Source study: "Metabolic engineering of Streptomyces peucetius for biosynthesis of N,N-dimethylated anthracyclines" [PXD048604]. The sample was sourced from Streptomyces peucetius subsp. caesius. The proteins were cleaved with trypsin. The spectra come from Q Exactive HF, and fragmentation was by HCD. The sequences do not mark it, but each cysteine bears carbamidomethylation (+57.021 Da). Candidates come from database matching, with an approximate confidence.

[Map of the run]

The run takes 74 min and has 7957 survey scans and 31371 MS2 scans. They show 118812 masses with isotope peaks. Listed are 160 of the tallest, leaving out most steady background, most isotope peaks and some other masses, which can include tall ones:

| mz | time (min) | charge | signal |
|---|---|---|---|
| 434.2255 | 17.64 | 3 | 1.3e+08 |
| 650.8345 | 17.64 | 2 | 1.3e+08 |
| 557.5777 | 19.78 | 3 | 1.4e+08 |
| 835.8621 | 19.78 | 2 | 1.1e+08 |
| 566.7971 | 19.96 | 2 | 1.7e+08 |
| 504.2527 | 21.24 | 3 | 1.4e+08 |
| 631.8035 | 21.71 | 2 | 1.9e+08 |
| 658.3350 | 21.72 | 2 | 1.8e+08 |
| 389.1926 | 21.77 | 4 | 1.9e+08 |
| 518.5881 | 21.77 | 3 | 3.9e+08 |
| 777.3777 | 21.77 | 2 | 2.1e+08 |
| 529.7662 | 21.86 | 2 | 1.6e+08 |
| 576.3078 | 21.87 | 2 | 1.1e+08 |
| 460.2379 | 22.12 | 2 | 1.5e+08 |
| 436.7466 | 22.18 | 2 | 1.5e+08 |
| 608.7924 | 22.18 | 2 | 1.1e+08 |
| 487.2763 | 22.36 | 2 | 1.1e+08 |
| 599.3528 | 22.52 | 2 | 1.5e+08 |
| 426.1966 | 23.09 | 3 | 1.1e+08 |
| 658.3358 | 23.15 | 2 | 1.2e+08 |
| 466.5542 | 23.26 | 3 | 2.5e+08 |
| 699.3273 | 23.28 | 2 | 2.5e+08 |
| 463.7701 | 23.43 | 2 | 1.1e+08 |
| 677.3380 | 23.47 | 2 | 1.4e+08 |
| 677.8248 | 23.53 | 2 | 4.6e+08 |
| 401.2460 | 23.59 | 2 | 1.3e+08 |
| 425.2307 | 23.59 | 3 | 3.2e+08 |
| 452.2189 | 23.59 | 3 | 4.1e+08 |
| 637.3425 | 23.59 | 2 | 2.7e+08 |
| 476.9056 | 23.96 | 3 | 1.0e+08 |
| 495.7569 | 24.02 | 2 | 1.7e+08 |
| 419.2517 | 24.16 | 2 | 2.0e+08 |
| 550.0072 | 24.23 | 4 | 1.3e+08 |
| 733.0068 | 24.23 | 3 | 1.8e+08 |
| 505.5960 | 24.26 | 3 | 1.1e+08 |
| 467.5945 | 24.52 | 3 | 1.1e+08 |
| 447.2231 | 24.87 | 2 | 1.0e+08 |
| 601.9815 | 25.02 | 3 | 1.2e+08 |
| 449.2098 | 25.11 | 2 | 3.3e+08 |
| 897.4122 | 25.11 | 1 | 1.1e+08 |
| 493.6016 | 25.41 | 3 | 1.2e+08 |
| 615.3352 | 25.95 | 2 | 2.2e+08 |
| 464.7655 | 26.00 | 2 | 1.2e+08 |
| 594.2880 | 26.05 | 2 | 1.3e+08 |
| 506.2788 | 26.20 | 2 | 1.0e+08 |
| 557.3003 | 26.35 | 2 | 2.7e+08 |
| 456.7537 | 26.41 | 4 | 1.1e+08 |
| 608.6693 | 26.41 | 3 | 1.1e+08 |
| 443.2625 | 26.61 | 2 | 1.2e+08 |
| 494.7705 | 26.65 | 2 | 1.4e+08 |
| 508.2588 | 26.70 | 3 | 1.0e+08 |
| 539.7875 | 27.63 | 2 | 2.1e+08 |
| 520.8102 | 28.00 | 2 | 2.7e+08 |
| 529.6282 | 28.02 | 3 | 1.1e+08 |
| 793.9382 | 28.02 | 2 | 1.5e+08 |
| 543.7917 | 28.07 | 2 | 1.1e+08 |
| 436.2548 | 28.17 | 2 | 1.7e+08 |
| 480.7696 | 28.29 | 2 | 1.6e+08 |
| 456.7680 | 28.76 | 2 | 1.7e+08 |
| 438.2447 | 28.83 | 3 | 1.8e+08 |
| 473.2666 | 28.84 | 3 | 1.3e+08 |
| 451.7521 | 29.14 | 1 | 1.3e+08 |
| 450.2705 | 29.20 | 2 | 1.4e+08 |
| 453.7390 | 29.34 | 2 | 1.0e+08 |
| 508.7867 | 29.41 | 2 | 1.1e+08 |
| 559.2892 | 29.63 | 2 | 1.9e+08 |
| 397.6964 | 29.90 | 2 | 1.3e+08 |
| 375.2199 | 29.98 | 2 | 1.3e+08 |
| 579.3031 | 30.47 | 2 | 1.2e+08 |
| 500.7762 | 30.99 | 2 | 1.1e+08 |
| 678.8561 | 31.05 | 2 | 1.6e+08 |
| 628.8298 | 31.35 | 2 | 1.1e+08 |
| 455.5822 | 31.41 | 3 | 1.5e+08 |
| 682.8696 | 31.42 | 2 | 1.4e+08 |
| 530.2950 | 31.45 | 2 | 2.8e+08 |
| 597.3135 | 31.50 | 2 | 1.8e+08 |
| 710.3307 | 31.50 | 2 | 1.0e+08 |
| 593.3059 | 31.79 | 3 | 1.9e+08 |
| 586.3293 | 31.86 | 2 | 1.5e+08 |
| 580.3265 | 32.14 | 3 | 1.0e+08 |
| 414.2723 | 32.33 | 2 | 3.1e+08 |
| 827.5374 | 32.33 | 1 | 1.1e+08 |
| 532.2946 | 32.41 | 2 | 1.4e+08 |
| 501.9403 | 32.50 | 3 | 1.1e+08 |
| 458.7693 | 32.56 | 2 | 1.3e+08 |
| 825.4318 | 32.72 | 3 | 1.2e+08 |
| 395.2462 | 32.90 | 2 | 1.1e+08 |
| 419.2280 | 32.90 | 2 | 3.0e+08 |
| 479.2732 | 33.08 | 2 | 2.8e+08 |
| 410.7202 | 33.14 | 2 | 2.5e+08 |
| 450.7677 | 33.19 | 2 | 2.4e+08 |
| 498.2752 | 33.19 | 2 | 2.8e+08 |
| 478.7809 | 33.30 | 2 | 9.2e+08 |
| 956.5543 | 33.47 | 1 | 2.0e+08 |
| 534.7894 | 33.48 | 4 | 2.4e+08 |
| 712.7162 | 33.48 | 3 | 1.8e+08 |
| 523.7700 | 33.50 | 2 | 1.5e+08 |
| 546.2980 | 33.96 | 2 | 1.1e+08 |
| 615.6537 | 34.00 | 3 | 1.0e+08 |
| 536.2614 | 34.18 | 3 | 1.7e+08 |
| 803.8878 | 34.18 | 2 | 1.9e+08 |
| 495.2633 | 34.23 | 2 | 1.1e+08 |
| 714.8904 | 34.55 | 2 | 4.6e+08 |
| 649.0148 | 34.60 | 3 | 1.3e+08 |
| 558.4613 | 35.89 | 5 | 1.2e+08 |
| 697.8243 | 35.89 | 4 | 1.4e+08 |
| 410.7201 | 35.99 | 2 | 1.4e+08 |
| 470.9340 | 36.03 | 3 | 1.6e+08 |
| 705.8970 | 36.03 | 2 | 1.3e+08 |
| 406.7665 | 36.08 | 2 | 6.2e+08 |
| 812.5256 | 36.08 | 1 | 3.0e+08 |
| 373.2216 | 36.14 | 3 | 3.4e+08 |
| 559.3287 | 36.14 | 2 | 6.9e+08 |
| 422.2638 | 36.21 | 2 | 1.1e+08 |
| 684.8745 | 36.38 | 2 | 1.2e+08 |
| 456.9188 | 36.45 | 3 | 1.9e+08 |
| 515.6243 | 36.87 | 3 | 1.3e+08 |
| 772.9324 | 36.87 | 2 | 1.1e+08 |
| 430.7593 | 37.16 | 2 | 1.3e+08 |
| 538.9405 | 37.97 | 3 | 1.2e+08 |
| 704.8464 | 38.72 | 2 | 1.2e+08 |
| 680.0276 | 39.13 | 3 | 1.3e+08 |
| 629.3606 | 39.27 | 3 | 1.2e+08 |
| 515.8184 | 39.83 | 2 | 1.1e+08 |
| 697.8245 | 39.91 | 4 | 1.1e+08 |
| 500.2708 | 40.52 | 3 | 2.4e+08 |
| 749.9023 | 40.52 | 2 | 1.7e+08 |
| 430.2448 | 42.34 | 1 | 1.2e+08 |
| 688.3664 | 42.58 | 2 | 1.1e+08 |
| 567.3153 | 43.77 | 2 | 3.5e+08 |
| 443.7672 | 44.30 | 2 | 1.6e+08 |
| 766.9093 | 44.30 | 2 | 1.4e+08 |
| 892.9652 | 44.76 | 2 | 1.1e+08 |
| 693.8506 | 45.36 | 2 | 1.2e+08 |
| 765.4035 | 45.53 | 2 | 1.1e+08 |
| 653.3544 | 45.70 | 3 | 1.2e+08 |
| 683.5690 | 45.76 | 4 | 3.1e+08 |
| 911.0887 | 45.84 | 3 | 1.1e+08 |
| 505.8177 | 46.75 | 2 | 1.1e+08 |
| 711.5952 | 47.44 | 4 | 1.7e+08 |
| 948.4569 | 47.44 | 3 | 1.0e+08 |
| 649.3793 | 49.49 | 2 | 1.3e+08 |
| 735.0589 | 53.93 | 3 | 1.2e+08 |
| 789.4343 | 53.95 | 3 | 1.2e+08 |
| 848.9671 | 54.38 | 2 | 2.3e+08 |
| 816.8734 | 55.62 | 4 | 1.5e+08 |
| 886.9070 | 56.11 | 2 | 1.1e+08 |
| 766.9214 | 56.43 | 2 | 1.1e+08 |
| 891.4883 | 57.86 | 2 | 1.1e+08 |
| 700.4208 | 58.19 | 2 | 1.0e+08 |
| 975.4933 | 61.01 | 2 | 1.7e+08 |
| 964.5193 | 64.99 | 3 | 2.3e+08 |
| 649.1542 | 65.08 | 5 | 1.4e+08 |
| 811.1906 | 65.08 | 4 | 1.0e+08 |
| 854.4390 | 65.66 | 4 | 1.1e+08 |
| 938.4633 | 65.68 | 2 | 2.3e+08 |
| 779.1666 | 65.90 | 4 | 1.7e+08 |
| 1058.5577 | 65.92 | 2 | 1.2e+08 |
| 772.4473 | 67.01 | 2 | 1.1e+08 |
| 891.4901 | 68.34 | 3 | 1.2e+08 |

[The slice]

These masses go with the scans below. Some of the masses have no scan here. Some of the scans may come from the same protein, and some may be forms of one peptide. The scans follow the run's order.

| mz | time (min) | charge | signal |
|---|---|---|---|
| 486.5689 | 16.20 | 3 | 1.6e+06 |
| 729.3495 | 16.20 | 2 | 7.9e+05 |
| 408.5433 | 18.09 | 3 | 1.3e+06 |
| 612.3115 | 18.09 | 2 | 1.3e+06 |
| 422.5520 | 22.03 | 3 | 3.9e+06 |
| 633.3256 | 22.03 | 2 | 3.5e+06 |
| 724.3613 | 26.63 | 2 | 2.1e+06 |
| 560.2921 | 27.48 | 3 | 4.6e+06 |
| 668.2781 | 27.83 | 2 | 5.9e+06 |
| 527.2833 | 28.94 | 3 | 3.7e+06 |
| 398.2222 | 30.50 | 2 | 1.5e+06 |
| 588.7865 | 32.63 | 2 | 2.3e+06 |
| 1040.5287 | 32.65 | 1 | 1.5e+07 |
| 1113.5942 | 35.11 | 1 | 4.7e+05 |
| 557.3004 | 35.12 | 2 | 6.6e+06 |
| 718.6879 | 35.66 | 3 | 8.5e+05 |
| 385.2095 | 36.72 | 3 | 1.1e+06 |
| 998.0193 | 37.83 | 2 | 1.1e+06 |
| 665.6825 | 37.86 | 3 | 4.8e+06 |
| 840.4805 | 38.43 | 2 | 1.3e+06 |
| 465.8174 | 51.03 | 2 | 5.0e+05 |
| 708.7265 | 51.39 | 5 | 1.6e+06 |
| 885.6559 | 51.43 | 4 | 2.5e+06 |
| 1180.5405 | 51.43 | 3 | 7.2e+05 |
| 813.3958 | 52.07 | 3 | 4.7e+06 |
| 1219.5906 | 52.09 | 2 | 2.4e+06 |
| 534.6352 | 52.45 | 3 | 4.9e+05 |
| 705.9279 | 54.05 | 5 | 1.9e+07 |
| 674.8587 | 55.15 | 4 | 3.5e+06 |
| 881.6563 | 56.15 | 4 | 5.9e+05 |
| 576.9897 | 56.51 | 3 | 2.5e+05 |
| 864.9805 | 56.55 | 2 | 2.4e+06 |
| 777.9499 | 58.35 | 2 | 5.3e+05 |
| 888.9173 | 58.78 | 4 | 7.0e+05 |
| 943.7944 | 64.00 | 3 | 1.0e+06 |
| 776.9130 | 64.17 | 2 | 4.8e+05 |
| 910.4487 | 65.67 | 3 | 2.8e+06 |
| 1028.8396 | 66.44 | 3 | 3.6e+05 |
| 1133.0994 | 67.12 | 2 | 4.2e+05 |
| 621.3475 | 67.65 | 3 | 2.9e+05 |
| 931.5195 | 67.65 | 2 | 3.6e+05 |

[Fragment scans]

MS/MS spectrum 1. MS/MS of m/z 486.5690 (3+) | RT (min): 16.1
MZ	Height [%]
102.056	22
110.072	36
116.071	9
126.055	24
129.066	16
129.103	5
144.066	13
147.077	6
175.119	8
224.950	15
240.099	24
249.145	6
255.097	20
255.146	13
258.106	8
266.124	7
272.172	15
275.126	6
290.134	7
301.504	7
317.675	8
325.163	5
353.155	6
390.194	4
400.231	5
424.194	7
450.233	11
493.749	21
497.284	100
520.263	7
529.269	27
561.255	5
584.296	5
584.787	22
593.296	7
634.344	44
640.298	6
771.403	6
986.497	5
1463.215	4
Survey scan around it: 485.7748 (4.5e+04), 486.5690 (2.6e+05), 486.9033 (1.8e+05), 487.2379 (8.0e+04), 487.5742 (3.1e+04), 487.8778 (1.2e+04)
Top hit: [Acetyl]-TEQASGAHHPQPR (high, 99%)
Matched peaks: y4 = 497.284; y5 = 634.344; Imm-H = 110.072; y10^2 = 529.269; y11-NH3^2 = 584.787; Imm-E = 102.056; y9^2 = 493.749; b2-H2O = 255.097; GA internal = 129.066; y2 = 272.172; y2-NH3 = 255.146; b1 = 144.066; y8^2 = 450.233; a1 = 116.071; y1 = 175.119; y5^2 = 317.675; y11^2 = 593.296; GAH internal = 266.124; y10-H2O^2 = 520.263; SGAH internal = 353.155; y4^2 = 249.145; y6 = 771.403; HH internal = 275.126; y9 = 986.497; y11-H2O^2 = 584.296; y3 = 400.231

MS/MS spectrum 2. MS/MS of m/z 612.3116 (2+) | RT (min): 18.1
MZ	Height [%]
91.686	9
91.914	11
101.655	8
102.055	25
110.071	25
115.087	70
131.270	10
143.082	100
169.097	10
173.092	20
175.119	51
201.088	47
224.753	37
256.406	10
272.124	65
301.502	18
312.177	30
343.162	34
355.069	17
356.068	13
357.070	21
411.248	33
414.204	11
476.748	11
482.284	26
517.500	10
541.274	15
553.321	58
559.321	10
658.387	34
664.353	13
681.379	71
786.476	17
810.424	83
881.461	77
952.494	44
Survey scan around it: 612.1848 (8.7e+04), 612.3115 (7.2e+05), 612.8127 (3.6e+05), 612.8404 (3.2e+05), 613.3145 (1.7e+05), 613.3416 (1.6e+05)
Top hit: AAEAAEQAAVHR (high, 99%)
Matched peaks: b2 = 143.082; y7 = 810.424; y8 = 881.461; y6 = 681.379; a2 = 115.087; b3 = 272.124; y5 = 553.321; y1 = 175.119; AE internal = 201.088; y9 = 952.494; b4 = 343.162; y3 = 411.248; y2 = 312.177; y4 = 482.284; Imm-E = 102.055; Imm-H = 110.071; AE-CO internal = 173.092; y10^2 = 541.274; y6-NH3 = 664.353; b5 = 414.204; y9^2 = 476.748

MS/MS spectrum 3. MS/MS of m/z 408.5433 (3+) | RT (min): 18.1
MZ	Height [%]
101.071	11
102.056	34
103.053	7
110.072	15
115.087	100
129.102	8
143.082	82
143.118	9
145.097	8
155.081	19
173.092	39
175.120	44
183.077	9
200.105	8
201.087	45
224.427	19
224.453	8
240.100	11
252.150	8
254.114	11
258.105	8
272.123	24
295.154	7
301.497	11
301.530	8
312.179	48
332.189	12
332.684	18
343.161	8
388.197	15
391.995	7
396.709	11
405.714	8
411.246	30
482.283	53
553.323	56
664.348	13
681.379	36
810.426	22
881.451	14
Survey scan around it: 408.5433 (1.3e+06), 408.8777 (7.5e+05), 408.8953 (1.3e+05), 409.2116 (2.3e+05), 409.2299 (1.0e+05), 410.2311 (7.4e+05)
The same neutral mass as scan 2, in a different charge state and at about the same time. The peaks in common include scan 2's y1, y2, y3, y4, y5, y6, y7 and y8.
Top hit: AAEAAEQAAVHR (high, 99%)
Matched peaks: a2 = 115.087; b2 = 143.082; y5 = 553.323; y4 = 482.283; y2 = 312.179; AE internal = 201.087; y1 = 175.120; AE-CO internal = 173.092; y6 = 681.379; Imm-E = 102.056; y3 = 411.246; b3 = 272.123; y7 = 810.426; y6-NH3^2 = 332.684; Imm-H = 110.072; y8 = 881.451; y6-NH3 = 664.348; b3-H2O = 254.114; y7-H2O^2 = 396.709; Imm-Q = 101.071; AE-H2O internal = 183.077; b4 = 343.161; y7^2 = 405.714; y2-NH3 = 295.154

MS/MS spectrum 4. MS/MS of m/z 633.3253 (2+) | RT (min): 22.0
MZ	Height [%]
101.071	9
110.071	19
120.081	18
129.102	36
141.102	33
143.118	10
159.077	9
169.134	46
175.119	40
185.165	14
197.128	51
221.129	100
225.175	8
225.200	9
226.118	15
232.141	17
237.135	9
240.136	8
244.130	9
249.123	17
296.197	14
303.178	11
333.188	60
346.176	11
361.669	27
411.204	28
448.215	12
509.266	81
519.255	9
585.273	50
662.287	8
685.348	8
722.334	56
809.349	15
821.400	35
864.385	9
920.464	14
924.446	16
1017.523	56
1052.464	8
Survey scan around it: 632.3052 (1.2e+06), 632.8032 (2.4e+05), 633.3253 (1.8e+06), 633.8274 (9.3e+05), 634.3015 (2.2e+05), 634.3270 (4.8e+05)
Top hit: TFPVVHHDGTR (high, 99%)
Matched peaks: a2 = 221.129; y9^2 = 509.266; y3 = 333.188; y9 = 1017.523; y6 = 722.334; PV internal = 197.128; y5 = 585.273; PV-CO internal = 169.134; y1 = 175.119; y7 = 821.400; y7^2 = 411.204; y6^2 = 361.669; Imm-H = 110.071; Imm-F = 120.081; b2 = 249.123; PVV internal = 296.197; y8 = 920.464; y4 = 448.215; b3 = 346.176; GT internal = 159.077; VH internal = 237.135

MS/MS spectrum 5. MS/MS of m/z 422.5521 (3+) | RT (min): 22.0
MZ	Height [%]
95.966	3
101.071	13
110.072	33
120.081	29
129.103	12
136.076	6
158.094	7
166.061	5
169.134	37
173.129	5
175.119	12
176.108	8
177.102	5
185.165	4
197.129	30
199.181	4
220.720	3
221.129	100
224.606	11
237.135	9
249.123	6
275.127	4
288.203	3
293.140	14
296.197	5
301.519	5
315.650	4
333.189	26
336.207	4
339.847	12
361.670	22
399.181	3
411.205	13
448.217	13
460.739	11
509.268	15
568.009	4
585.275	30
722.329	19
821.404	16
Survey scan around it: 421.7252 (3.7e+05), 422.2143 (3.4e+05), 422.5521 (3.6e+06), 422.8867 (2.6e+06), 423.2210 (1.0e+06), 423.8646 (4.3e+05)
Same neutral mass as scan 4, at another charge and at about the same time. The peaks in common include that scan's y3, y4, y5, y6, y6^2, y7, y7^2 and y9^2.
Top hit: TFPVVHHDGTR (high, 99%)
Matched peaks: a2 = 221.129; PV-CO internal = 169.134; Imm-H = 110.072; PV internal = 197.129; y5 = 585.275; Imm-F = 120.081; y3 = 333.189; y6^2 = 361.670; y6 = 722.329; y7 = 821.404; y9^2 = 509.268; y5^2 = 293.140; y4 = 448.217; y7^2 = 411.205; y9^3 = 339.847; y1 = 175.119; y8^2 = 460.739; VH internal = 237.135; y1-NH3 = 158.094; b2 = 249.123; PVV internal = 296.197; HH internal = 275.127

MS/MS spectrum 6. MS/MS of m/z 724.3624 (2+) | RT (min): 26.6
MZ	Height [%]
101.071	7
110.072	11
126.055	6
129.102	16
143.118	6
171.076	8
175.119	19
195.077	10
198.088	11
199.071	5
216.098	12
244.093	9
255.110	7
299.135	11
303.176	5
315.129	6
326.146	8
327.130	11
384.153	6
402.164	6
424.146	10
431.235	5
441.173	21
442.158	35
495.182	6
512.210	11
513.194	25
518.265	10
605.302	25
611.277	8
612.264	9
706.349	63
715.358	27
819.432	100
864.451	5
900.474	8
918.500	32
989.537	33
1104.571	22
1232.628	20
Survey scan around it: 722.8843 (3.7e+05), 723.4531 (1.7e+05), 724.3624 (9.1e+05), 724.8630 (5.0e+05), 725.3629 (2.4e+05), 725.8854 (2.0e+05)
Top hit: QSGADAVITSSGAAGR (high, 99%)
Matched peaks: y9 = 819.432; y8 = 706.349; b5-NH3 = 442.158; y11 = 989.537; y10 = 918.500; precursor-H2O^2 = 715.358; b6-NH3 = 513.194; y7 = 605.302; y12 = 1104.571; b5-H2O = 441.173; y14 = 1232.628; y1 = 175.119; b2 = 216.098; b6-H2O = 512.210; b4-NH3 = 327.130; b2-H2O = 198.088; y6 = 518.265; GAD internal = 244.093; b7-NH3 = 612.264; b7-H2O = 611.277; b4-H2O = 326.146; a1 = 101.071; b3-H2O = 255.110; GADA internal = 315.129; b2-NH3 = 199.071; y3 = 303.176; y5 = 431.235

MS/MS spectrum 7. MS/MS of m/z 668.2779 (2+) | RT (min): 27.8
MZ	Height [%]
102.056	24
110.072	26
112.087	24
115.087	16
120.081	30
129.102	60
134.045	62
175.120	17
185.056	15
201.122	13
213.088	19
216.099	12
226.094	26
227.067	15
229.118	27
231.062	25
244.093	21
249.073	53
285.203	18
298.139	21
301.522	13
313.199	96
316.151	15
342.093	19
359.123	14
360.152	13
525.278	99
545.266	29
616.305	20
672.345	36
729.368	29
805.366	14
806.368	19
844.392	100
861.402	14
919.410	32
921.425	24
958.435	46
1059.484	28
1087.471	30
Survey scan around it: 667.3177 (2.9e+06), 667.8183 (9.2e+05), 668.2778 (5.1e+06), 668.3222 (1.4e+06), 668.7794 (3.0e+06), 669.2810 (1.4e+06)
Top hit: GVRPDFGDNEDD (high, 99%)
Matched peaks: b8 = 844.392; b5 = 525.278; b3 = 313.199; y1 = 134.045; a2 = 129.102; y2 = 249.073; b9 = 958.435; b6 = 672.345; Imm-F = 120.081; b10 = 1087.471; b7 = 729.368; a10 = 1059.484; y2-H2O = 231.062; Imm-R-NH3 = 112.087; Imm-E = 102.056; NE internal = 244.093; PD internal = 213.088; a3 = 285.203; PDF internal = 360.152; NE-CO internal = 216.099

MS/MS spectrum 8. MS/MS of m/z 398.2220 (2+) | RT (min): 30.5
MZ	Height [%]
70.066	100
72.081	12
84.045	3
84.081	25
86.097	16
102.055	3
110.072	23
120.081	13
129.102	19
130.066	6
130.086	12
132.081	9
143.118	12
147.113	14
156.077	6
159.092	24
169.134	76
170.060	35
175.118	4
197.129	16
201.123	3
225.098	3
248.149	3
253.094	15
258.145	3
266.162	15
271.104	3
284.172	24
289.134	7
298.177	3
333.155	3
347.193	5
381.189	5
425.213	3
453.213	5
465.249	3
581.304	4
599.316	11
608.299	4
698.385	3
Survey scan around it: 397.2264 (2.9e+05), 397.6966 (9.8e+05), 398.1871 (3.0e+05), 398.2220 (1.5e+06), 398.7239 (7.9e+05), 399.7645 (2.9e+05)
Top hit: PVTVDHK (high, 98%)
Matched peaks: Imm-P = 70.066; a2 = 169.134; Imm-K-NH3 = 84.081; y2 = 284.172; Imm-H = 110.072; y1-H2O = 129.102; b2 = 197.129; DH internal = 253.094; y2-H2O = 266.162; y1 = 147.113; Imm-V = 72.081; y1-NH3 = 130.086; y5 = 599.316; y3-H2O = 381.189; TVDH internal = 453.213; y5-H2O = 581.304; DH-CO internal = 225.098; y6 = 698.385; VT internal = 201.123; b3 = 298.177

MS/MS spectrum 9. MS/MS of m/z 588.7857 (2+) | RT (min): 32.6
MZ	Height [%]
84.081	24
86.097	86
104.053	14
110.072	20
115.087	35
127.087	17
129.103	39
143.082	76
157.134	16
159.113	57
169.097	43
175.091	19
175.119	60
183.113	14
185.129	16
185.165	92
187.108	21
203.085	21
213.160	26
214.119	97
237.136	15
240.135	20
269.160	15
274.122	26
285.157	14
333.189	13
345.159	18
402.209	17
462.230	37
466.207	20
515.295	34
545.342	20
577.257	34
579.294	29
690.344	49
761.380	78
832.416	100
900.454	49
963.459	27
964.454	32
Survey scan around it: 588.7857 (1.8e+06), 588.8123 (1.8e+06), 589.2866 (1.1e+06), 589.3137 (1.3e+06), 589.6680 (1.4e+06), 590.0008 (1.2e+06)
Top hit: AAAMAALDEASR (fairly high, 90%)
Matched peaks: y8 = 832.416; b3 = 214.119; Imm-L/I = 86.097; y7 = 761.380; b2 = 143.082; y1 = 175.119; y6 = 690.344; y4 = 462.230; a2 = 115.087; y5 = 577.257; y9 iso1 = 964.454; y9 = 963.459; AAM internal = 274.122; AM internal = 203.085; AM-CO internal = 175.091; b4 = 345.159; AL internal = 185.129; AL-CO internal = 157.134; Imm-M = 104.053; y3 = 333.189

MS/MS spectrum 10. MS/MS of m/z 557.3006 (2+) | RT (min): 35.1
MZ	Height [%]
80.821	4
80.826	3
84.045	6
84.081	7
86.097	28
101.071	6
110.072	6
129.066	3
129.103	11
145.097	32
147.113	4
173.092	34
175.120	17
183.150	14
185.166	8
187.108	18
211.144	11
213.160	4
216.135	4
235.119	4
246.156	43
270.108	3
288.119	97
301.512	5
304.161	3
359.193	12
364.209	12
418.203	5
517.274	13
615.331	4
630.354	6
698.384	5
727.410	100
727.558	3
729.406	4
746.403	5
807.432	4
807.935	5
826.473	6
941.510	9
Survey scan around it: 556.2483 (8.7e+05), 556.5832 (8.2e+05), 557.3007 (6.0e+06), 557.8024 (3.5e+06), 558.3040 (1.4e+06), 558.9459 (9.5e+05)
Top hit: TADVPIVGDAR (high, 99%)
Matched peaks: y7 = 727.410; b3 = 288.119; y2 = 246.156; b2 = 173.092; a2 = 145.097; Imm-L/I = 86.097; y1 = 175.120; PI-CO internal = 183.150; y5 = 517.274; y7^2 = 364.209; PI internal = 211.144; y9 = 941.510; IV-CO internal = 185.166; y6 = 630.354; y8 = 826.473; y4 = 418.203; IV internal = 213.160; b3-H2O = 270.108

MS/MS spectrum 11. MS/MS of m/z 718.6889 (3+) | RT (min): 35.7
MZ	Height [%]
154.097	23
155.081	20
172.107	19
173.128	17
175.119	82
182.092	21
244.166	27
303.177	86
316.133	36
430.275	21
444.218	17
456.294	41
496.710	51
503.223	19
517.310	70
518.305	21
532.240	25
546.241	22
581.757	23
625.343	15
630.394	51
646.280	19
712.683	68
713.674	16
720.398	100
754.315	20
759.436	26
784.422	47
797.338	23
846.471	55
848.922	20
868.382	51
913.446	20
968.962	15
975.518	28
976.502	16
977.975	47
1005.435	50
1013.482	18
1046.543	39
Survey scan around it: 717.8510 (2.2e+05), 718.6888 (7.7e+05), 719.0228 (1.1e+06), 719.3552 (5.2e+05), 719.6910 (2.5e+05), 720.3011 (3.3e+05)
Top hit: QAEEEHREVAESELSAALR (high, 99%)
Matched peaks: y1 = 175.119; y5 = 517.310; precursor-H2O^3 = 712.683; y8 = 846.471; b8-NH3^2 = 496.710; y6 = 630.394; y14^2 = 784.422; y17^2 = 977.975; y10 = 1046.543; y9 = 975.518; y7 = 759.436; b10-NH3^2 = 581.757; b9-NH3^2 = 546.241; y4 = 430.275; b2-H2O = 182.092; y15^2 = 848.922; y16^2 = 913.446; b13-NH3^2 = 754.315; a2 = 172.107; b11-NH3^2 = 646.280; y18^2 = 1013.482; y17-H2O^2 = 968.962

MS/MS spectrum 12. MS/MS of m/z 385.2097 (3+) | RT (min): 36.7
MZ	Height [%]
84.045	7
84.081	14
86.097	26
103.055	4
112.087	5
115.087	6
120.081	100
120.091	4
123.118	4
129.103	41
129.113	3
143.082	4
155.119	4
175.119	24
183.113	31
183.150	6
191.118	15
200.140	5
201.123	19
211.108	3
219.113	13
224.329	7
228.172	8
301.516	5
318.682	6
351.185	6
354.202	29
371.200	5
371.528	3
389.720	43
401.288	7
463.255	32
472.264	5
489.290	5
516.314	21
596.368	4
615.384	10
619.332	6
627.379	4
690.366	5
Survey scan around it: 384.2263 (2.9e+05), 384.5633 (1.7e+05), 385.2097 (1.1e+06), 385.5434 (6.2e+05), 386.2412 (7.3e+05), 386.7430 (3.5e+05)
Top hit: EVFAAFTGRR (high, 99%)
Matched peaks: Imm-F = 120.081; y7^2 = 389.720; y8^2 = 463.255; y6^2 = 354.202; y1 = 175.119; a2 = 201.123; FA-CO internal = 191.118; FA internal = 219.113; Imm-E-H2O = 84.045; y5^2 = 318.682; AA-CO internal = 115.087; y5-NH3 = 619.332; y4-NH3 = 472.264; y4 = 489.290; Imm-R-NH3 = 112.087; y6-NH3 = 690.366; AA internal = 143.082; b2-H2O = 211.108; Imm-R = 129.113

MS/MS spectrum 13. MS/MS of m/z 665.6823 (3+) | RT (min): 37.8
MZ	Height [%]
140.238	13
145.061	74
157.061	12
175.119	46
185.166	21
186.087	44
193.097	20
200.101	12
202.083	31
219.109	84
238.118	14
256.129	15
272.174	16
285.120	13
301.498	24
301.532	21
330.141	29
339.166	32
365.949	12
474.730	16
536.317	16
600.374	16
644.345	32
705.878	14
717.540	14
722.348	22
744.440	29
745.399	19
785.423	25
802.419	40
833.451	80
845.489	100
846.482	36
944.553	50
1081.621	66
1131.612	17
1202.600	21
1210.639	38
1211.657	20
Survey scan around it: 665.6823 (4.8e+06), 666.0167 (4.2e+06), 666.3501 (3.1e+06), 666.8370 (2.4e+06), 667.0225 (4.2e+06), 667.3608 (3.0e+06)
Top hit: SGGQPSATVEHVTGAQSLIR (high, 99%)
Matched peaks: y8 = 845.489; y16^2 = 833.451; b2 = 145.061; y10 = 1081.621; y9 = 944.553; y1 = 175.119; GQ internal = 186.087; b3 = 202.083; y7 = 744.440; b4 = 330.141; PSA internal = 256.129; PSA-H2O internal = 238.118; AQ internal = 200.101

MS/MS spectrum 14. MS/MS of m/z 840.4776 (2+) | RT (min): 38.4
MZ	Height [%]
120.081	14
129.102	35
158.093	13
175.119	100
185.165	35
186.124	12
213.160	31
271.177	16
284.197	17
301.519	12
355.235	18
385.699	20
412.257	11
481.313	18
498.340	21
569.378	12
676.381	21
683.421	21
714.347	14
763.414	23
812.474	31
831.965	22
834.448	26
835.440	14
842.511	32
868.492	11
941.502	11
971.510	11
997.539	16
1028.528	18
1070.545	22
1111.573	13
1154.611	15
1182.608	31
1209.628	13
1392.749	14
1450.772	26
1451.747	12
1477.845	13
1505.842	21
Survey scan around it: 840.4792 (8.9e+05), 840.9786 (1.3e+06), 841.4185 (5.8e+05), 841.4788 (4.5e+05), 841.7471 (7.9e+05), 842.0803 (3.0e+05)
Top hit: IVAAVREEENAPLLR (high, 99%)
Matched peaks: y1 = 175.119; a2 = 185.165; y7 = 812.474; b11 = 1182.608; b2 = 213.160; y13-NH3 = 1450.772; y9 = 1070.545; precursor-NH3^2 = 831.965; y4 = 498.340; b14 = 1505.842; y6 = 683.421; y4-NH3 = 481.313; b4 = 355.235; b3 = 284.197; b9 = 997.539; y2-NH3 = 271.177; a11 = 1154.611; b13 = 1392.749; y1-NH3 = 158.093; a14 = 1477.845; y10-NH3 = 1209.628; b10 = 1111.573; y5 = 569.378; b8 = 868.492; y8 = 941.502
Likely interfering peptide: GKDDGKGGDQIFFQGHASPGIYAR (3+), giving b2 = 186.124; y6 = 676.381; y7 = 763.414; y8 = 834.448; y9 = 971.510; y10 = 1028.528

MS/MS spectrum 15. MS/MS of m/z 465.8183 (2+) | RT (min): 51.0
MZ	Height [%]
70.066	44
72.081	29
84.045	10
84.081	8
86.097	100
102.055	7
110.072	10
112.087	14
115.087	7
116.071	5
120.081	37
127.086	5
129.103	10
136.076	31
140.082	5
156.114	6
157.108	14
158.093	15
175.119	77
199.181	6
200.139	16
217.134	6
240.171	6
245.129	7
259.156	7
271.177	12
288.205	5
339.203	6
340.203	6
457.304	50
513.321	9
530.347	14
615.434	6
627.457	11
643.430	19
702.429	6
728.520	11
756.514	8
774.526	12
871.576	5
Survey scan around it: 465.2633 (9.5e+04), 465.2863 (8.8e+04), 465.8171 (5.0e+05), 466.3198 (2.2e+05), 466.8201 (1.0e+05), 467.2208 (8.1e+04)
Top hit: RFLLLLR (high, 99%)
Matched peaks: Imm-L/I = 86.097; y1 = 175.119; precursor-NH3^2 = 457.304; Imm-F = 120.081; b5 = 643.430; y1-NH3 = 158.093; Imm-R-NH3 = 112.087; b4 = 530.347; y1-H2O = 157.108; y6 = 774.526; y2-NH3 = 271.177; y5 = 627.457; a6 = 728.520; b4-NH3 = 513.321; b6 = 756.514; a5 = 615.434; y2 = 288.205

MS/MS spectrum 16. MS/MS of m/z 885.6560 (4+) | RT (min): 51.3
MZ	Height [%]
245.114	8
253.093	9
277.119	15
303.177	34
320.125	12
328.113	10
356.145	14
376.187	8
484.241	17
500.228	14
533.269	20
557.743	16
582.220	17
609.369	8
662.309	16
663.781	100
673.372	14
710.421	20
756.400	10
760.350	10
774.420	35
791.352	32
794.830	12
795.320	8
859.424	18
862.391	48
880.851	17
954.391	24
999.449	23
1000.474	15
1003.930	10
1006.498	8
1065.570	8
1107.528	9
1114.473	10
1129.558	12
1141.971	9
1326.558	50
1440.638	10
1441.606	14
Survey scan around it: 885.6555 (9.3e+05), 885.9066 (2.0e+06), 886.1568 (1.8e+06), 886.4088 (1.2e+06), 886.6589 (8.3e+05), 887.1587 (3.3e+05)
Top hit: KM[Oxidation]GINLTPEEKFEVFGDFDPDDHAEETEQR (high, 99%)
Matched peaks: y11^2 = 663.781; y11 = 1326.558; y7 = 862.391; b7 = 774.420; y2 = 303.177; y6 = 791.352; y16^2 = 954.391; y8 = 999.449; b7-CH4SO = 710.421; y4 = 533.269; y15^2 = 880.851; PEEK internal = 484.241; y5 = 662.309; y9^2 = 557.743; FE internal = 277.119; b6 = 673.372; y8^2 = 500.228; PEE internal = 356.145; b10 = 1129.558; y13^2 = 794.830; FGD internal = 320.125; PEEKFE internal = 760.350; y17^2 = 1003.930; y9 = 1114.473; b7-H2O = 756.400; DPD internal = 328.113; b19^2 = 1107.528; y19^2 = 1141.971; DH internal = 253.093; FEV internal = 376.187; b6-CH4SO = 609.369

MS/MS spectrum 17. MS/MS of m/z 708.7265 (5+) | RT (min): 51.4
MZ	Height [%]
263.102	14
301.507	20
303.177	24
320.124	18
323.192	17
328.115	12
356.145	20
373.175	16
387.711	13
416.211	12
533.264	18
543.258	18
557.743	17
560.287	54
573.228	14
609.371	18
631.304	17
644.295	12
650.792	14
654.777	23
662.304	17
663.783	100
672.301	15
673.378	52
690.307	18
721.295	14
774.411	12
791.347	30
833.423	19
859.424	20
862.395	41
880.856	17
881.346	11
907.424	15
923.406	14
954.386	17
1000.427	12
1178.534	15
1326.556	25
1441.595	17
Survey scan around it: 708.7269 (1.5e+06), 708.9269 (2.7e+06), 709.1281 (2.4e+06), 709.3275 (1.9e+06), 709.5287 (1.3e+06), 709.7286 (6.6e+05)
The same neutral mass as scan 16, at another charge and at about the same time. Shared peaks include that scan's y5, y6, y7, y9^2, y11, y11^2, y15^2 and y16^2.
Top hit: KM[Oxidation]GINLTPEEKFEVFGDFDPDDHAEETEQR (fairly high, 90%)
Matched peaks: y11^2 = 663.783; b5 = 560.287; b6 = 673.378; y7 = 862.395; y6 = 791.347; y11 = 1326.556; y2 = 303.177; y11-H2O^2 = 654.777; PEE internal = 356.145; y4 = 533.264; b5-NH3 = 543.258; FGD internal = 320.124; b6-CH4SO = 609.371; y16^2 = 954.386; y12 = 1441.595; y15^2 = 880.856; y5 = 662.304; PEEKF internal = 631.304; y9^2 = 557.743; DF internal = 263.102; y12^2 = 721.295; b7^2 = 387.711; b7 = 774.411; DPD internal = 328.115; y5-H2O = 644.295

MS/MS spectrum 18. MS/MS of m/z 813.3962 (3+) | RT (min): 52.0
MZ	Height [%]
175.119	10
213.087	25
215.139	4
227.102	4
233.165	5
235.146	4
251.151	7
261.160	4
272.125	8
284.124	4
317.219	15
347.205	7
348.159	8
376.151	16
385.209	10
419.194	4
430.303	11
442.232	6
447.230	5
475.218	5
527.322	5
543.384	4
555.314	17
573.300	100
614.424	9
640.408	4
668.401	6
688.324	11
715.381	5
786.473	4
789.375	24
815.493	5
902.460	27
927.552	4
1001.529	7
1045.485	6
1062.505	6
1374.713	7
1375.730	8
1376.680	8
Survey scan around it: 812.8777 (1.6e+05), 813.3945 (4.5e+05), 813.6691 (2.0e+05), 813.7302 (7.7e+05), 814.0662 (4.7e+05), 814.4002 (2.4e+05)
Top hit: FLNAGQTCVAPDYVLTDPETAR (fairly high, 90%)
Matched peaks: y5 = 573.300; y8 = 902.460; PD internal = 213.087; y7 = 789.375; PDY internal = 376.151; y6 = 688.324; y1 = 175.119; y12 = 1376.680; y9 = 1001.529; y3 = 347.205; b10 = 1062.505; b10-NH3 = 1045.485; PDYV internal = 475.218; a2 = 233.165; APD internal = 284.124; LT internal = 215.139; b2 = 261.160; PE internal = 227.102

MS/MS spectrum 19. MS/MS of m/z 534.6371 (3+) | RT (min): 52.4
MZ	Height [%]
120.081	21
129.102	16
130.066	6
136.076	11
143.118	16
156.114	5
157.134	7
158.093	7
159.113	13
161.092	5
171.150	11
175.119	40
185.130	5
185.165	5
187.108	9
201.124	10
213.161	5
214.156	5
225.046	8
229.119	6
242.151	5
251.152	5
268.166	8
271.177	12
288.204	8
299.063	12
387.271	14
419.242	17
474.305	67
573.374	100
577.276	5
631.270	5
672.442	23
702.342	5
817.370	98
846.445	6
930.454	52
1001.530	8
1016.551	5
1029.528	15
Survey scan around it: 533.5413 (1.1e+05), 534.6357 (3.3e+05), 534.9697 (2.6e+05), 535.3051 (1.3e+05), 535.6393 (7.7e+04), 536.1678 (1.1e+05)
Top hit: SVRETEDLVVSVLR (high, 99%)
Matched peaks: y5 = 573.374; b7 = 817.370; y4 = 474.305; b8 = 930.454; y1 = 175.119; y6 = 672.442; b9 = 1029.528; y3 = 387.271; a2 = 159.113; y2-NH3 = 271.177; DL-CO internal = 201.124; b2 = 187.108; y2 = 288.204; a9 = 1001.530; y1-NH3 = 158.093; DL internal = 229.119; LV-CO internal = 185.165; b6 = 702.342; LV internal = 213.161

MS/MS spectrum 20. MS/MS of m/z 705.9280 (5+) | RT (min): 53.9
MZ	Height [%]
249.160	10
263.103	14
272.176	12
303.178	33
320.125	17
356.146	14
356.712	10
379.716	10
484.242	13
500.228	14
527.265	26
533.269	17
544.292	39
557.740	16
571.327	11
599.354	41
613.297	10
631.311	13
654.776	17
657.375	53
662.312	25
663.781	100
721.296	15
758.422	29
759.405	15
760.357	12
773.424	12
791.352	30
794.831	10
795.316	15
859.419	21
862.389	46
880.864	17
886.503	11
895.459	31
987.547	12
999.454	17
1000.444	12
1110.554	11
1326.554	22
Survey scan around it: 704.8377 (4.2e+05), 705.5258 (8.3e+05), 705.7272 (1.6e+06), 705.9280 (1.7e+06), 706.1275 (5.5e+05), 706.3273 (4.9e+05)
Top hit: KMGINLTPEEKFEVFGDFDPDDHAEETEQR picked at isotope +2 (fairly high, 90%)
Matched peaks: y11^2 = 663.781; b6 = 657.375; y7 = 862.389; b5 = 544.292; y2 = 303.178; y6 = 791.352; b7 = 758.422; b5-NH3 = 527.265; y5 = 662.312; y11 = 1326.554; y8 = 999.454; y11-H2O^2 = 654.776; y4 = 533.269; FGD internal = 320.125; y9^2 = 557.740; y12^2 = 721.296; DF internal = 263.103; PEE internal = 356.146; y8^2 = 500.228; PEEK internal = 484.242; PEEKF internal = 631.311; PEEKFE internal = 760.357; b7^2 = 379.716; y13^2 = 794.831

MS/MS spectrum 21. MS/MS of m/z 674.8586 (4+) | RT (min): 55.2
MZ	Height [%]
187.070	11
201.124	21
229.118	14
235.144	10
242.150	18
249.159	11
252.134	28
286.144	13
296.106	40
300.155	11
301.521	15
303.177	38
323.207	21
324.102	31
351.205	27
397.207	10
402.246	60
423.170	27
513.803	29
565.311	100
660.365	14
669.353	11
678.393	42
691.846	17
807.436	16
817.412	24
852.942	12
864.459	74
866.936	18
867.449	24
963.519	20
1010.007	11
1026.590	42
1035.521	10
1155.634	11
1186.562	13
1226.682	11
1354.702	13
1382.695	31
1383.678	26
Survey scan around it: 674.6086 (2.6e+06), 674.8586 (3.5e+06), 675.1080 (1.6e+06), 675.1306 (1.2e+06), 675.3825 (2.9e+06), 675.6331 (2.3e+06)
Top hit: CYVLDEHLRPVPPGVVGELYVAGR picked at isotope +1 (high, 99%)
Matched peaks: y5 = 565.311; y8 = 864.459; y4 = 402.246; y6 = 678.393; a2 = 296.106; y3 = 303.177; b11 = 1382.695; b2 = 324.102; PPG internal = 252.134; b3 = 423.170; VPPG internal = 351.205; b14^2 = 817.412; LD-CO internal = 201.124; y9 = 963.519; b15^2 = 866.936; b11^2 = 691.846; y7 = 807.436; LD internal = 229.118; a11 = 1354.702; b9 = 1186.562; GE internal = 187.070; GEL internal = 300.155

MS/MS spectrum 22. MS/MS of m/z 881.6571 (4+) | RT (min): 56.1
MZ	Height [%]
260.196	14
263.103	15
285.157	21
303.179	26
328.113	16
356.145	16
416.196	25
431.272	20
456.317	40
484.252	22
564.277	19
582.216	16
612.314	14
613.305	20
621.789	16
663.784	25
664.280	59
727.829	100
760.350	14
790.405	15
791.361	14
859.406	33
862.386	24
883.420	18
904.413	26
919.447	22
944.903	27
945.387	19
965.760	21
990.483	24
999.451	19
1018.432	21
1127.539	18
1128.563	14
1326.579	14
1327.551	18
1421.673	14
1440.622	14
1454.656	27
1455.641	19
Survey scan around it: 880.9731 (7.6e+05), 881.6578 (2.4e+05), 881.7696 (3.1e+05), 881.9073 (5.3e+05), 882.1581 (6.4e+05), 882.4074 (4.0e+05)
Top hit: unidentified

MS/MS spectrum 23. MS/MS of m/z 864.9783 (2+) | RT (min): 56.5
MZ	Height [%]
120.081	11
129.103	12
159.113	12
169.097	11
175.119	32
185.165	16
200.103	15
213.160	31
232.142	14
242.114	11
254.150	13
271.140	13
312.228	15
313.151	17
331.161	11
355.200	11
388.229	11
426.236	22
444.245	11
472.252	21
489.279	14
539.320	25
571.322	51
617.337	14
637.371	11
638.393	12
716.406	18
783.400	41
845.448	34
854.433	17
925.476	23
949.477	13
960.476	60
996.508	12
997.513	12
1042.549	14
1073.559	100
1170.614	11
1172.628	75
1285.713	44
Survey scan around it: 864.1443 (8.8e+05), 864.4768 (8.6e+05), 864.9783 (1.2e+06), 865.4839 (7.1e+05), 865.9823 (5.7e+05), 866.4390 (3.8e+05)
Top hit: ATGTLLVLDEVQTGVGR (high, 99%)
Matched peaks: y10 = 1073.559; y11 = 1172.628; y9 = 960.476; y12 = 1285.713; y8 = 845.448; y1 = 175.119; LV internal = 213.160; b6-H2O = 539.320; b5-H2O = 426.236; y5-NH3 = 472.252; y7 = 716.406; b4-H2O = 313.151; LV-CO internal = 185.165; y2 = 232.142; y6 = 617.337; y5 = 489.279; b7-H2O = 638.393; y4 = 388.229; b4 = 331.161; b5 = 444.245

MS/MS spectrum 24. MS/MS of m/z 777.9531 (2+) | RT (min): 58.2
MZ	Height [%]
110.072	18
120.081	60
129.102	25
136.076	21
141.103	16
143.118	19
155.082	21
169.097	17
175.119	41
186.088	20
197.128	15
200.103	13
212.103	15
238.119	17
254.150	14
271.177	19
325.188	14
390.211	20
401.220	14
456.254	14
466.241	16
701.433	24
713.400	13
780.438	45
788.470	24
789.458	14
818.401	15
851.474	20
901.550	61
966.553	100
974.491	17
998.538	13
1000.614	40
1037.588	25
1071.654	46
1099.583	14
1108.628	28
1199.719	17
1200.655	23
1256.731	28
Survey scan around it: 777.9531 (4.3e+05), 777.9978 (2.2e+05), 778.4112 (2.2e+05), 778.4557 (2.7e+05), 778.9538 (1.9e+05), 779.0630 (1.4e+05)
Top hit: AGGLGGAAVLSGALLTAR (high, 99%)
Matched peaks: y9 = 901.550; y11 = 1071.654; y1 = 175.119; y10 = 1000.614; y14 = 1256.731; y7 = 701.433; y8 = 788.470; b3 = 186.088; y13 = 1199.719; b7-H2O = 466.241; GAA internal = 200.103

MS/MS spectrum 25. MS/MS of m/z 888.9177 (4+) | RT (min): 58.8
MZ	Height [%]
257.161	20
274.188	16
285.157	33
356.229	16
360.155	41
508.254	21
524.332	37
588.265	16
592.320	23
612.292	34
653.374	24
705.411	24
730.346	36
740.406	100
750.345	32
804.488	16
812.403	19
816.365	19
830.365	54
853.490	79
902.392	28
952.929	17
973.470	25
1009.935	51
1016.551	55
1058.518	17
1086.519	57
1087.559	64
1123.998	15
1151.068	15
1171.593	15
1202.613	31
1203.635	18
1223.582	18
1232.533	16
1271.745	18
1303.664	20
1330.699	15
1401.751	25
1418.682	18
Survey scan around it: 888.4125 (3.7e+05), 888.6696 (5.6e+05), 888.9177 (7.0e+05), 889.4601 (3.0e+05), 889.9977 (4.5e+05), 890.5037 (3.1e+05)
Top hit: RTSAGAADGDAIHFECPFDLDTDAYLSEHLVR picked at isotope +3 (high, 99%)
Matched peaks: y6 = 740.406; y7 = 853.490; b12 = 1086.519; y8 = 1016.551; b16^2 = 830.365; b19^2 = 1009.935; PFD internal = 360.155; y4 = 524.332; b8 = 730.346; b13^2 = 612.292; b15^2 = 750.345; y10 = 1202.613; b10 = 902.392; y5 = 653.374; y11 = 1303.664; y2-NH3 = 257.161; b13 = 1223.582; y12 = 1418.682; a12 = 1058.518; PFDLD internal = 588.265; y2 = 274.188; b21^2 = 1123.998

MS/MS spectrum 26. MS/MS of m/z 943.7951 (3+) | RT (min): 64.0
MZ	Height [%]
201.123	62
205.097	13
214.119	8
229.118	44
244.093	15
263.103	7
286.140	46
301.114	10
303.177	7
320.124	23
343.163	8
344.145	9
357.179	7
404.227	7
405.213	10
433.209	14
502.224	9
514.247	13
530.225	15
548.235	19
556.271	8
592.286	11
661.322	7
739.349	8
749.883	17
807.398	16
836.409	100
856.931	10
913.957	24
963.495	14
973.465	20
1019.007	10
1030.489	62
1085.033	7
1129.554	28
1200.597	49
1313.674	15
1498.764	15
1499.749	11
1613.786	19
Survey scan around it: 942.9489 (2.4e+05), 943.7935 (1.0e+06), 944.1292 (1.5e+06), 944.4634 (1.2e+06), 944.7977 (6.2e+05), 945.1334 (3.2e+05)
Top hit: DLGFDLDQVNVN[Deamidated]GGAIAVGHPFGMTGAR (high, 99%)
Matched peaks: y8 = 836.409; a2 = 201.123; y10 = 1030.489; y12 = 1200.597; b3 = 286.140; b2 = 229.118; y11 = 1129.554; y19^2 = 913.957; GFD internal = 320.124; y9 = 973.465; y17 = 1613.786; b5 = 548.235; y16^2 = 749.883; y17^2 = 807.398; DQ internal = 244.093; y13 = 1313.674; b5-H2O = 530.225; y16 = 1498.764; y20^2 = 963.495; b4 = 433.209; GF internal = 205.097; y6 = 592.286; a4 = 405.213; y21-NH3^2 = 1019.007; y18^2 = 856.931; N[Deamidated]GGA internal = 301.114; DLD internal = 344.145; y11-H2O^2 = 556.271; y7 = 739.349; VN internal = 214.119; DQV internal = 343.163; y22^2 = 1085.033; b6 = 661.322; LDQ internal = 357.179; y4 = 404.227; FD internal = 263.103; y3 = 303.177

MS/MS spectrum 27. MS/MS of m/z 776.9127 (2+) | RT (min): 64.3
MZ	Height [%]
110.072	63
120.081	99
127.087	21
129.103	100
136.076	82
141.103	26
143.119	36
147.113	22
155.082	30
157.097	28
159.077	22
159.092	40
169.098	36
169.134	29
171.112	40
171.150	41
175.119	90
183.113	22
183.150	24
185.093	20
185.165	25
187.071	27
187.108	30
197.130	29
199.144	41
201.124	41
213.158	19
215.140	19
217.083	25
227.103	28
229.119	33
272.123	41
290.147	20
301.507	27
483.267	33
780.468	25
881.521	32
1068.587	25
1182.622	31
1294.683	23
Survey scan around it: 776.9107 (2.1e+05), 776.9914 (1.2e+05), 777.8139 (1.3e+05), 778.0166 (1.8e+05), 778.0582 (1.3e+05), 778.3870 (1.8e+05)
Top hit: GVDVDWTALLGPGPR (high, 99%)
Matched peaks: a2 = 129.103; y1 = 175.119; b3 = 272.123; Imm-W = 159.092; y5 = 483.267; y9 = 881.521; y11 = 1182.622; b2 = 157.097; y8 = 780.468

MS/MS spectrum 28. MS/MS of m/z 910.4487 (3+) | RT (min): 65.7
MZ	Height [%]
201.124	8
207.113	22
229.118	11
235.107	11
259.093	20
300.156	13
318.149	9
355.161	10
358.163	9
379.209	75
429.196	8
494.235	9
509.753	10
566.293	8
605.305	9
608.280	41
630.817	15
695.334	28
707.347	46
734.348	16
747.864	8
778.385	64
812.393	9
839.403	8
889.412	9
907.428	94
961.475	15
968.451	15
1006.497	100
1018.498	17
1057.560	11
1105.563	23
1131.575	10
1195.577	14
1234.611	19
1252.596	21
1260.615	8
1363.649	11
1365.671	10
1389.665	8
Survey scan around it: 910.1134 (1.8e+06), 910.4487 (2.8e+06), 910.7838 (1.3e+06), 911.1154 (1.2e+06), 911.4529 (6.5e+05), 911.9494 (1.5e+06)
Top hit: YAPEQHLEGGLGLEEVVEAVNDGFR picked at isotope +1 (high, 99%)
Matched peaks: y9 = 1006.497; y8 = 907.428; y3 = 379.209; y7 = 778.385; y6 = 707.347; y5 = 608.280; y10 = 1105.563; a2 = 207.113; b12 = 1252.596; EE internal = 259.093; y11 = 1234.611; PEQHLE internal = 734.348; b8 = 968.451; b11 = 1195.577; LEG internal = 300.156; y12 = 1363.649; EV internal = 229.118; b2 = 235.107; b13 = 1365.671; PEQ internal = 355.161; PEQHL internal = 605.305; y4 = 494.235; EEV internal = 358.163; b15^2 = 812.393; y8-H2O = 889.412; b14^2 = 747.864; GLEE internal = 429.196; b7 = 839.403; EV-CO internal = 201.124

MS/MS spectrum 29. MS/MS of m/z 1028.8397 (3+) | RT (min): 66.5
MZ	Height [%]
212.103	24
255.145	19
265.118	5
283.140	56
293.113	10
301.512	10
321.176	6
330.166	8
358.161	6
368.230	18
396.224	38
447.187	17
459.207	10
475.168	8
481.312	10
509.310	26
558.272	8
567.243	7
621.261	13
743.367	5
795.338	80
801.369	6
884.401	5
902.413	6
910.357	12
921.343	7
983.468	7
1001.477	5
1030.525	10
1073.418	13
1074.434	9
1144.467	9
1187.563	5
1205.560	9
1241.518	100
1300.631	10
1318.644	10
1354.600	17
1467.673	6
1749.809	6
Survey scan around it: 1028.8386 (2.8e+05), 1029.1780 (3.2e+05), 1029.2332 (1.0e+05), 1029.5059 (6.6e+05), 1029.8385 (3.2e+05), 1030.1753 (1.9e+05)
Top hit: SLEEVGADTVFGIP[Oxidation]GGAILPAYDPMMDSSK picked at isotope +1 (fairly high, 90%)
Matched peaks: y11 = 1241.518; y7 = 795.338; y12 = 1354.600; PAYD internal = 447.187; y11^2 = 621.261; y9 = 1073.418; y8 = 910.357; b13-H2O = 1300.631; b13 = 1318.644; b4 = 459.207; b12 = 1205.560; y10 = 1144.467; DPMM internal = 475.168; b5 = 558.272; b3 = 330.166; y5 = 567.243; b10-H2O = 983.468; y3 = 321.176; y13 = 1467.673; b9 = 902.413; b8 = 801.369; EEV internal = 358.161; b9-H2O = 884.401; b10 = 1001.477; b12-H2O = 1187.563

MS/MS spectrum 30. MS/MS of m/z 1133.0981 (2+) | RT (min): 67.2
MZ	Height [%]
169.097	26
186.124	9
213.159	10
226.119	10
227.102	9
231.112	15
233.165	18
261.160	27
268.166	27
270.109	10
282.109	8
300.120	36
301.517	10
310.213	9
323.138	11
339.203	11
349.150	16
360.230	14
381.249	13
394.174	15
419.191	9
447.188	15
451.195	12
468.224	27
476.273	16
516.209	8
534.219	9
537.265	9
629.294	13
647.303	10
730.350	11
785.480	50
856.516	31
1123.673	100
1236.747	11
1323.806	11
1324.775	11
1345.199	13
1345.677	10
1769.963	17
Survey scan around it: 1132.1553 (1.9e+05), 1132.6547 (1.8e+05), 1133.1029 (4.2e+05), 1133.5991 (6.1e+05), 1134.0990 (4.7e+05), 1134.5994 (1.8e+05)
Top hit: AGYGFPSDFSLPAVAPLVSELK (fairly high, 90%)
Matched peaks: y11 = 1123.673; y7 = 785.480; PSD internal = 300.120; y8 = 856.516; PAV internal = 268.166; y17 = 1769.963; y4 = 476.273; b4 = 349.150; FPSD internal = 447.188; LPAV internal = 381.249; y13 = 1323.806; y12 = 1236.747; PAVA internal = 339.203; PSDFSL internal = 647.303; PLV internal = 310.213; PSDFS internal = 534.219; PSD-H2O internal = 282.109

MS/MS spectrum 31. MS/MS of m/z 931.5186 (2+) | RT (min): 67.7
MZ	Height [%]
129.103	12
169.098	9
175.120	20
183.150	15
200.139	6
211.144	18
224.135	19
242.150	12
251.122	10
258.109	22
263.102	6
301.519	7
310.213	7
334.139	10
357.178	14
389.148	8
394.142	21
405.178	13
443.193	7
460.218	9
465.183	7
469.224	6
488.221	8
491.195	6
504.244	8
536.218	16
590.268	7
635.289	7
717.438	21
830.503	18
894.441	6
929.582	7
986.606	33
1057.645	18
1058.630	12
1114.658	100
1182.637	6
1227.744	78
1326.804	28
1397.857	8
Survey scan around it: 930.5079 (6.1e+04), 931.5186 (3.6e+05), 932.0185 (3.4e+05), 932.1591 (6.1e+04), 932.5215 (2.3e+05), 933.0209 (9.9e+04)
Top hit: MFDAAVIGAGVIGLTSALR (high, 99%)
Matched peaks: y12 = 1114.658; y13 = 1227.744; y10 = 986.606; y14 = 1326.804; DAA internal = 258.109; y7 = 717.438; b3 = 394.142; y1 = 175.120; y11 = 1057.645; y8 = 830.503; b5 = 536.218; DAAV internal = 357.178; FDAA internal = 405.178; AAV internal = 242.150; FDA internal = 334.139; a2 = 251.122; y15 = 1397.857; b6 = 635.289; y9 = 929.582; b4 = 465.183; FD internal = 263.102

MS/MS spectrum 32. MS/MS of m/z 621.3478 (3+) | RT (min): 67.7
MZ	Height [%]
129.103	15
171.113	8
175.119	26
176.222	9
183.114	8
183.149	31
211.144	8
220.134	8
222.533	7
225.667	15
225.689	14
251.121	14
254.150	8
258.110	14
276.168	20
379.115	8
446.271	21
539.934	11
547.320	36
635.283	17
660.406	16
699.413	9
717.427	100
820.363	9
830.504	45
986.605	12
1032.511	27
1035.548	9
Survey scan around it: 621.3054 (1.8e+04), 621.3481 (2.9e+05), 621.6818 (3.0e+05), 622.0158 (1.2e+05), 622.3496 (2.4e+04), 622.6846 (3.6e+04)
The same neutral mass as scan 31, at another charge and at about the same time. Shared peaks include scan 31's b6, y1, y7, y8 and y10.
Top hit: MFDAAVIGAGVIGLTSALR (fairly high, 90%)
Matched peaks: y7 = 717.427; y8 = 830.504; y5 = 547.320; b11 = 1032.511; y1 = 175.119; y4 = 446.271; b6 = 635.283; y6 = 660.406; a2 = 251.121; DAA internal = 258.110; y10 = 986.605; y7-H2O = 699.413; AV internal = 171.113

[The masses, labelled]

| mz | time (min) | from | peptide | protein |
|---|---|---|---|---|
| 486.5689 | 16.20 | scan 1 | [Acetyl]-TEQASGAHHPQPR | Acetolactate synthase (A0ABY6IC68) |
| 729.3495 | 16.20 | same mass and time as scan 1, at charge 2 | [Acetyl]-TEQASGAHHPQPR | Acetolactate synthase (A0ABY6IC68) |
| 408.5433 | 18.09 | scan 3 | AAEAAEQAAVHR | SPFH domain-containing protein (A0ABY6I940) |
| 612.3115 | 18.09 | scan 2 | AAEAAEQAAVHR | SPFH domain-containing protein (A0ABY6I940) |
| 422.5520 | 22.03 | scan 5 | TFPVVHHDGTR | - |
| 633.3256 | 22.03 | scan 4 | TFPVVHHDGTR | - |
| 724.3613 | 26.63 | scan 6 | QSGADAVITSSGAAGR | Potassium channel family protein (A0ABY6IAU8) |
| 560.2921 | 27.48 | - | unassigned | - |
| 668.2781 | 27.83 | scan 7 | GVRPDFGDNEDD | Acetolactate synthase (A0ABY6IC68) |
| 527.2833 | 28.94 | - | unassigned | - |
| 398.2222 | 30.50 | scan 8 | PVTVDHK | - |
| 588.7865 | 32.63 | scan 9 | AAAMAALDEASR | SPFH domain-containing protein (A0ABY6I940) |
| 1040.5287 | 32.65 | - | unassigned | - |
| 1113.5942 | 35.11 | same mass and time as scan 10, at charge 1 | TADVPIVGDAR | Acetolactate synthase (A0ABY6IC68) |
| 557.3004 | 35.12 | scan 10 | TADVPIVGDAR | Acetolactate synthase (A0ABY6IC68) |
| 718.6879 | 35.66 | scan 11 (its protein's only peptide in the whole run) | QAEEEHREVAESELSAALR | LemA family protein (A0ABY6IKI2) (rests on one peptide) |
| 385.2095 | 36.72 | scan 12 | EVFAAFTGRR | - |
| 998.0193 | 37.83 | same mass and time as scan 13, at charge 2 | SGGQPSATVEHVTGAQSLIR | Acetolactate synthase (A0ABY6IC68) |
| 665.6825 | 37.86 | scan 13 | SGGQPSATVEHVTGAQSLIR | Acetolactate synthase (A0ABY6IC68) |
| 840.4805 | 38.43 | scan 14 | IVAAVREEENAPLLR | Potassium channel family protein (A0ABY6IAU8) |
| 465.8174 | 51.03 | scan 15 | RFLLLLR | - |
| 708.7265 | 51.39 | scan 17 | KM[Oxidation]GINLTPEEKFEVFGDFDPDDHAEETEQR | - |
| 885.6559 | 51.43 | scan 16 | KM[Oxidation]GINLTPEEKFEVFGDFDPDDHAEETEQR | - |
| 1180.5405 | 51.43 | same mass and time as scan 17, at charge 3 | KM[Oxidation]GINLTPEEKFEVFGDFDPDDHAEETEQR | - |
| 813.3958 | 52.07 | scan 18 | FLNAGQTCVAPDYVLTDPETAR | - |
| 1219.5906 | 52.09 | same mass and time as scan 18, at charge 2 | FLNAGQTCVAPDYVLTDPETAR | - |
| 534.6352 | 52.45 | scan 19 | SVRETEDLVVSVLR | Potassium channel family protein (A0ABY6IAU8) |
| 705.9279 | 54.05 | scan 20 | KMGINLTPEEKFEVFGDFDPDDHAEETEQR picked at isotope +2 | - |
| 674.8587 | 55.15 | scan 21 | CYVLDEHLRPVPPGVVGELYVAGR picked at isotope +1 | - |
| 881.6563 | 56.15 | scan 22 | unassigned | - |
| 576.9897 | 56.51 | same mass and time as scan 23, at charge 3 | ATGTLLVLDEVQTGVGR | - |
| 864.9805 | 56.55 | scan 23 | ATGTLLVLDEVQTGVGR | - |
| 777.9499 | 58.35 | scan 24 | AGGLGGAAVLSGALLTAR | - |
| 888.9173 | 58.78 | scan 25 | RTSAGAADGDAIHFECPFDLDTDAYLSEHLVR picked at isotope +3 | - |
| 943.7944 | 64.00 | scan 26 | DLGFDLDQVNVN[Deamidated]GGAIAVGHPFGMTGAR | - |
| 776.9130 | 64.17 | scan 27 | GVDVDWTALLGPGPR | - |
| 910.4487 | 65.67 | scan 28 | YAPEQHLEGGLGLEEVVEAVNDGFR picked at isotope +1 | - |
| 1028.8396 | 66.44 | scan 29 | SLEEVGADTVFGIP[Oxidation]GGAILPAYDPMMDSSK picked at isotope +1 | Acetolactate synthase (A0ABY6IC68) |
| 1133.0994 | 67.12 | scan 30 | AGYGFPSDFSLPAVAPLVSELK | - |
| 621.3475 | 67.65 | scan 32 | MFDAAVIGAGVIGLTSALR | - |
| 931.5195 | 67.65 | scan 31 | MFDAAVIGAGVIGLTSALR | - |

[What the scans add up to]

- Scans 1, 7, 10, 13 and 29: 5 peptides of Acetolactate synthase (OGH68_26050, A0ABY6IC68). These scans cover residues 2-14, 17-66, 337-347 and 611-622 of its 622 residues.
- Scans 2, 3 and 9: 2 peptides of SPFH domain-containing protein (OGH68_19890, A0ABY6I940). These scans cover residues 405-416 and 515-526 of its 703 residues.
- Scans 6, 14 and 19: 3 peptides of Potassium channel family protein (OGH68_18905, A0ABY6IAU8). These scans cover residues 239-269 and 309-322 of its 359 residues.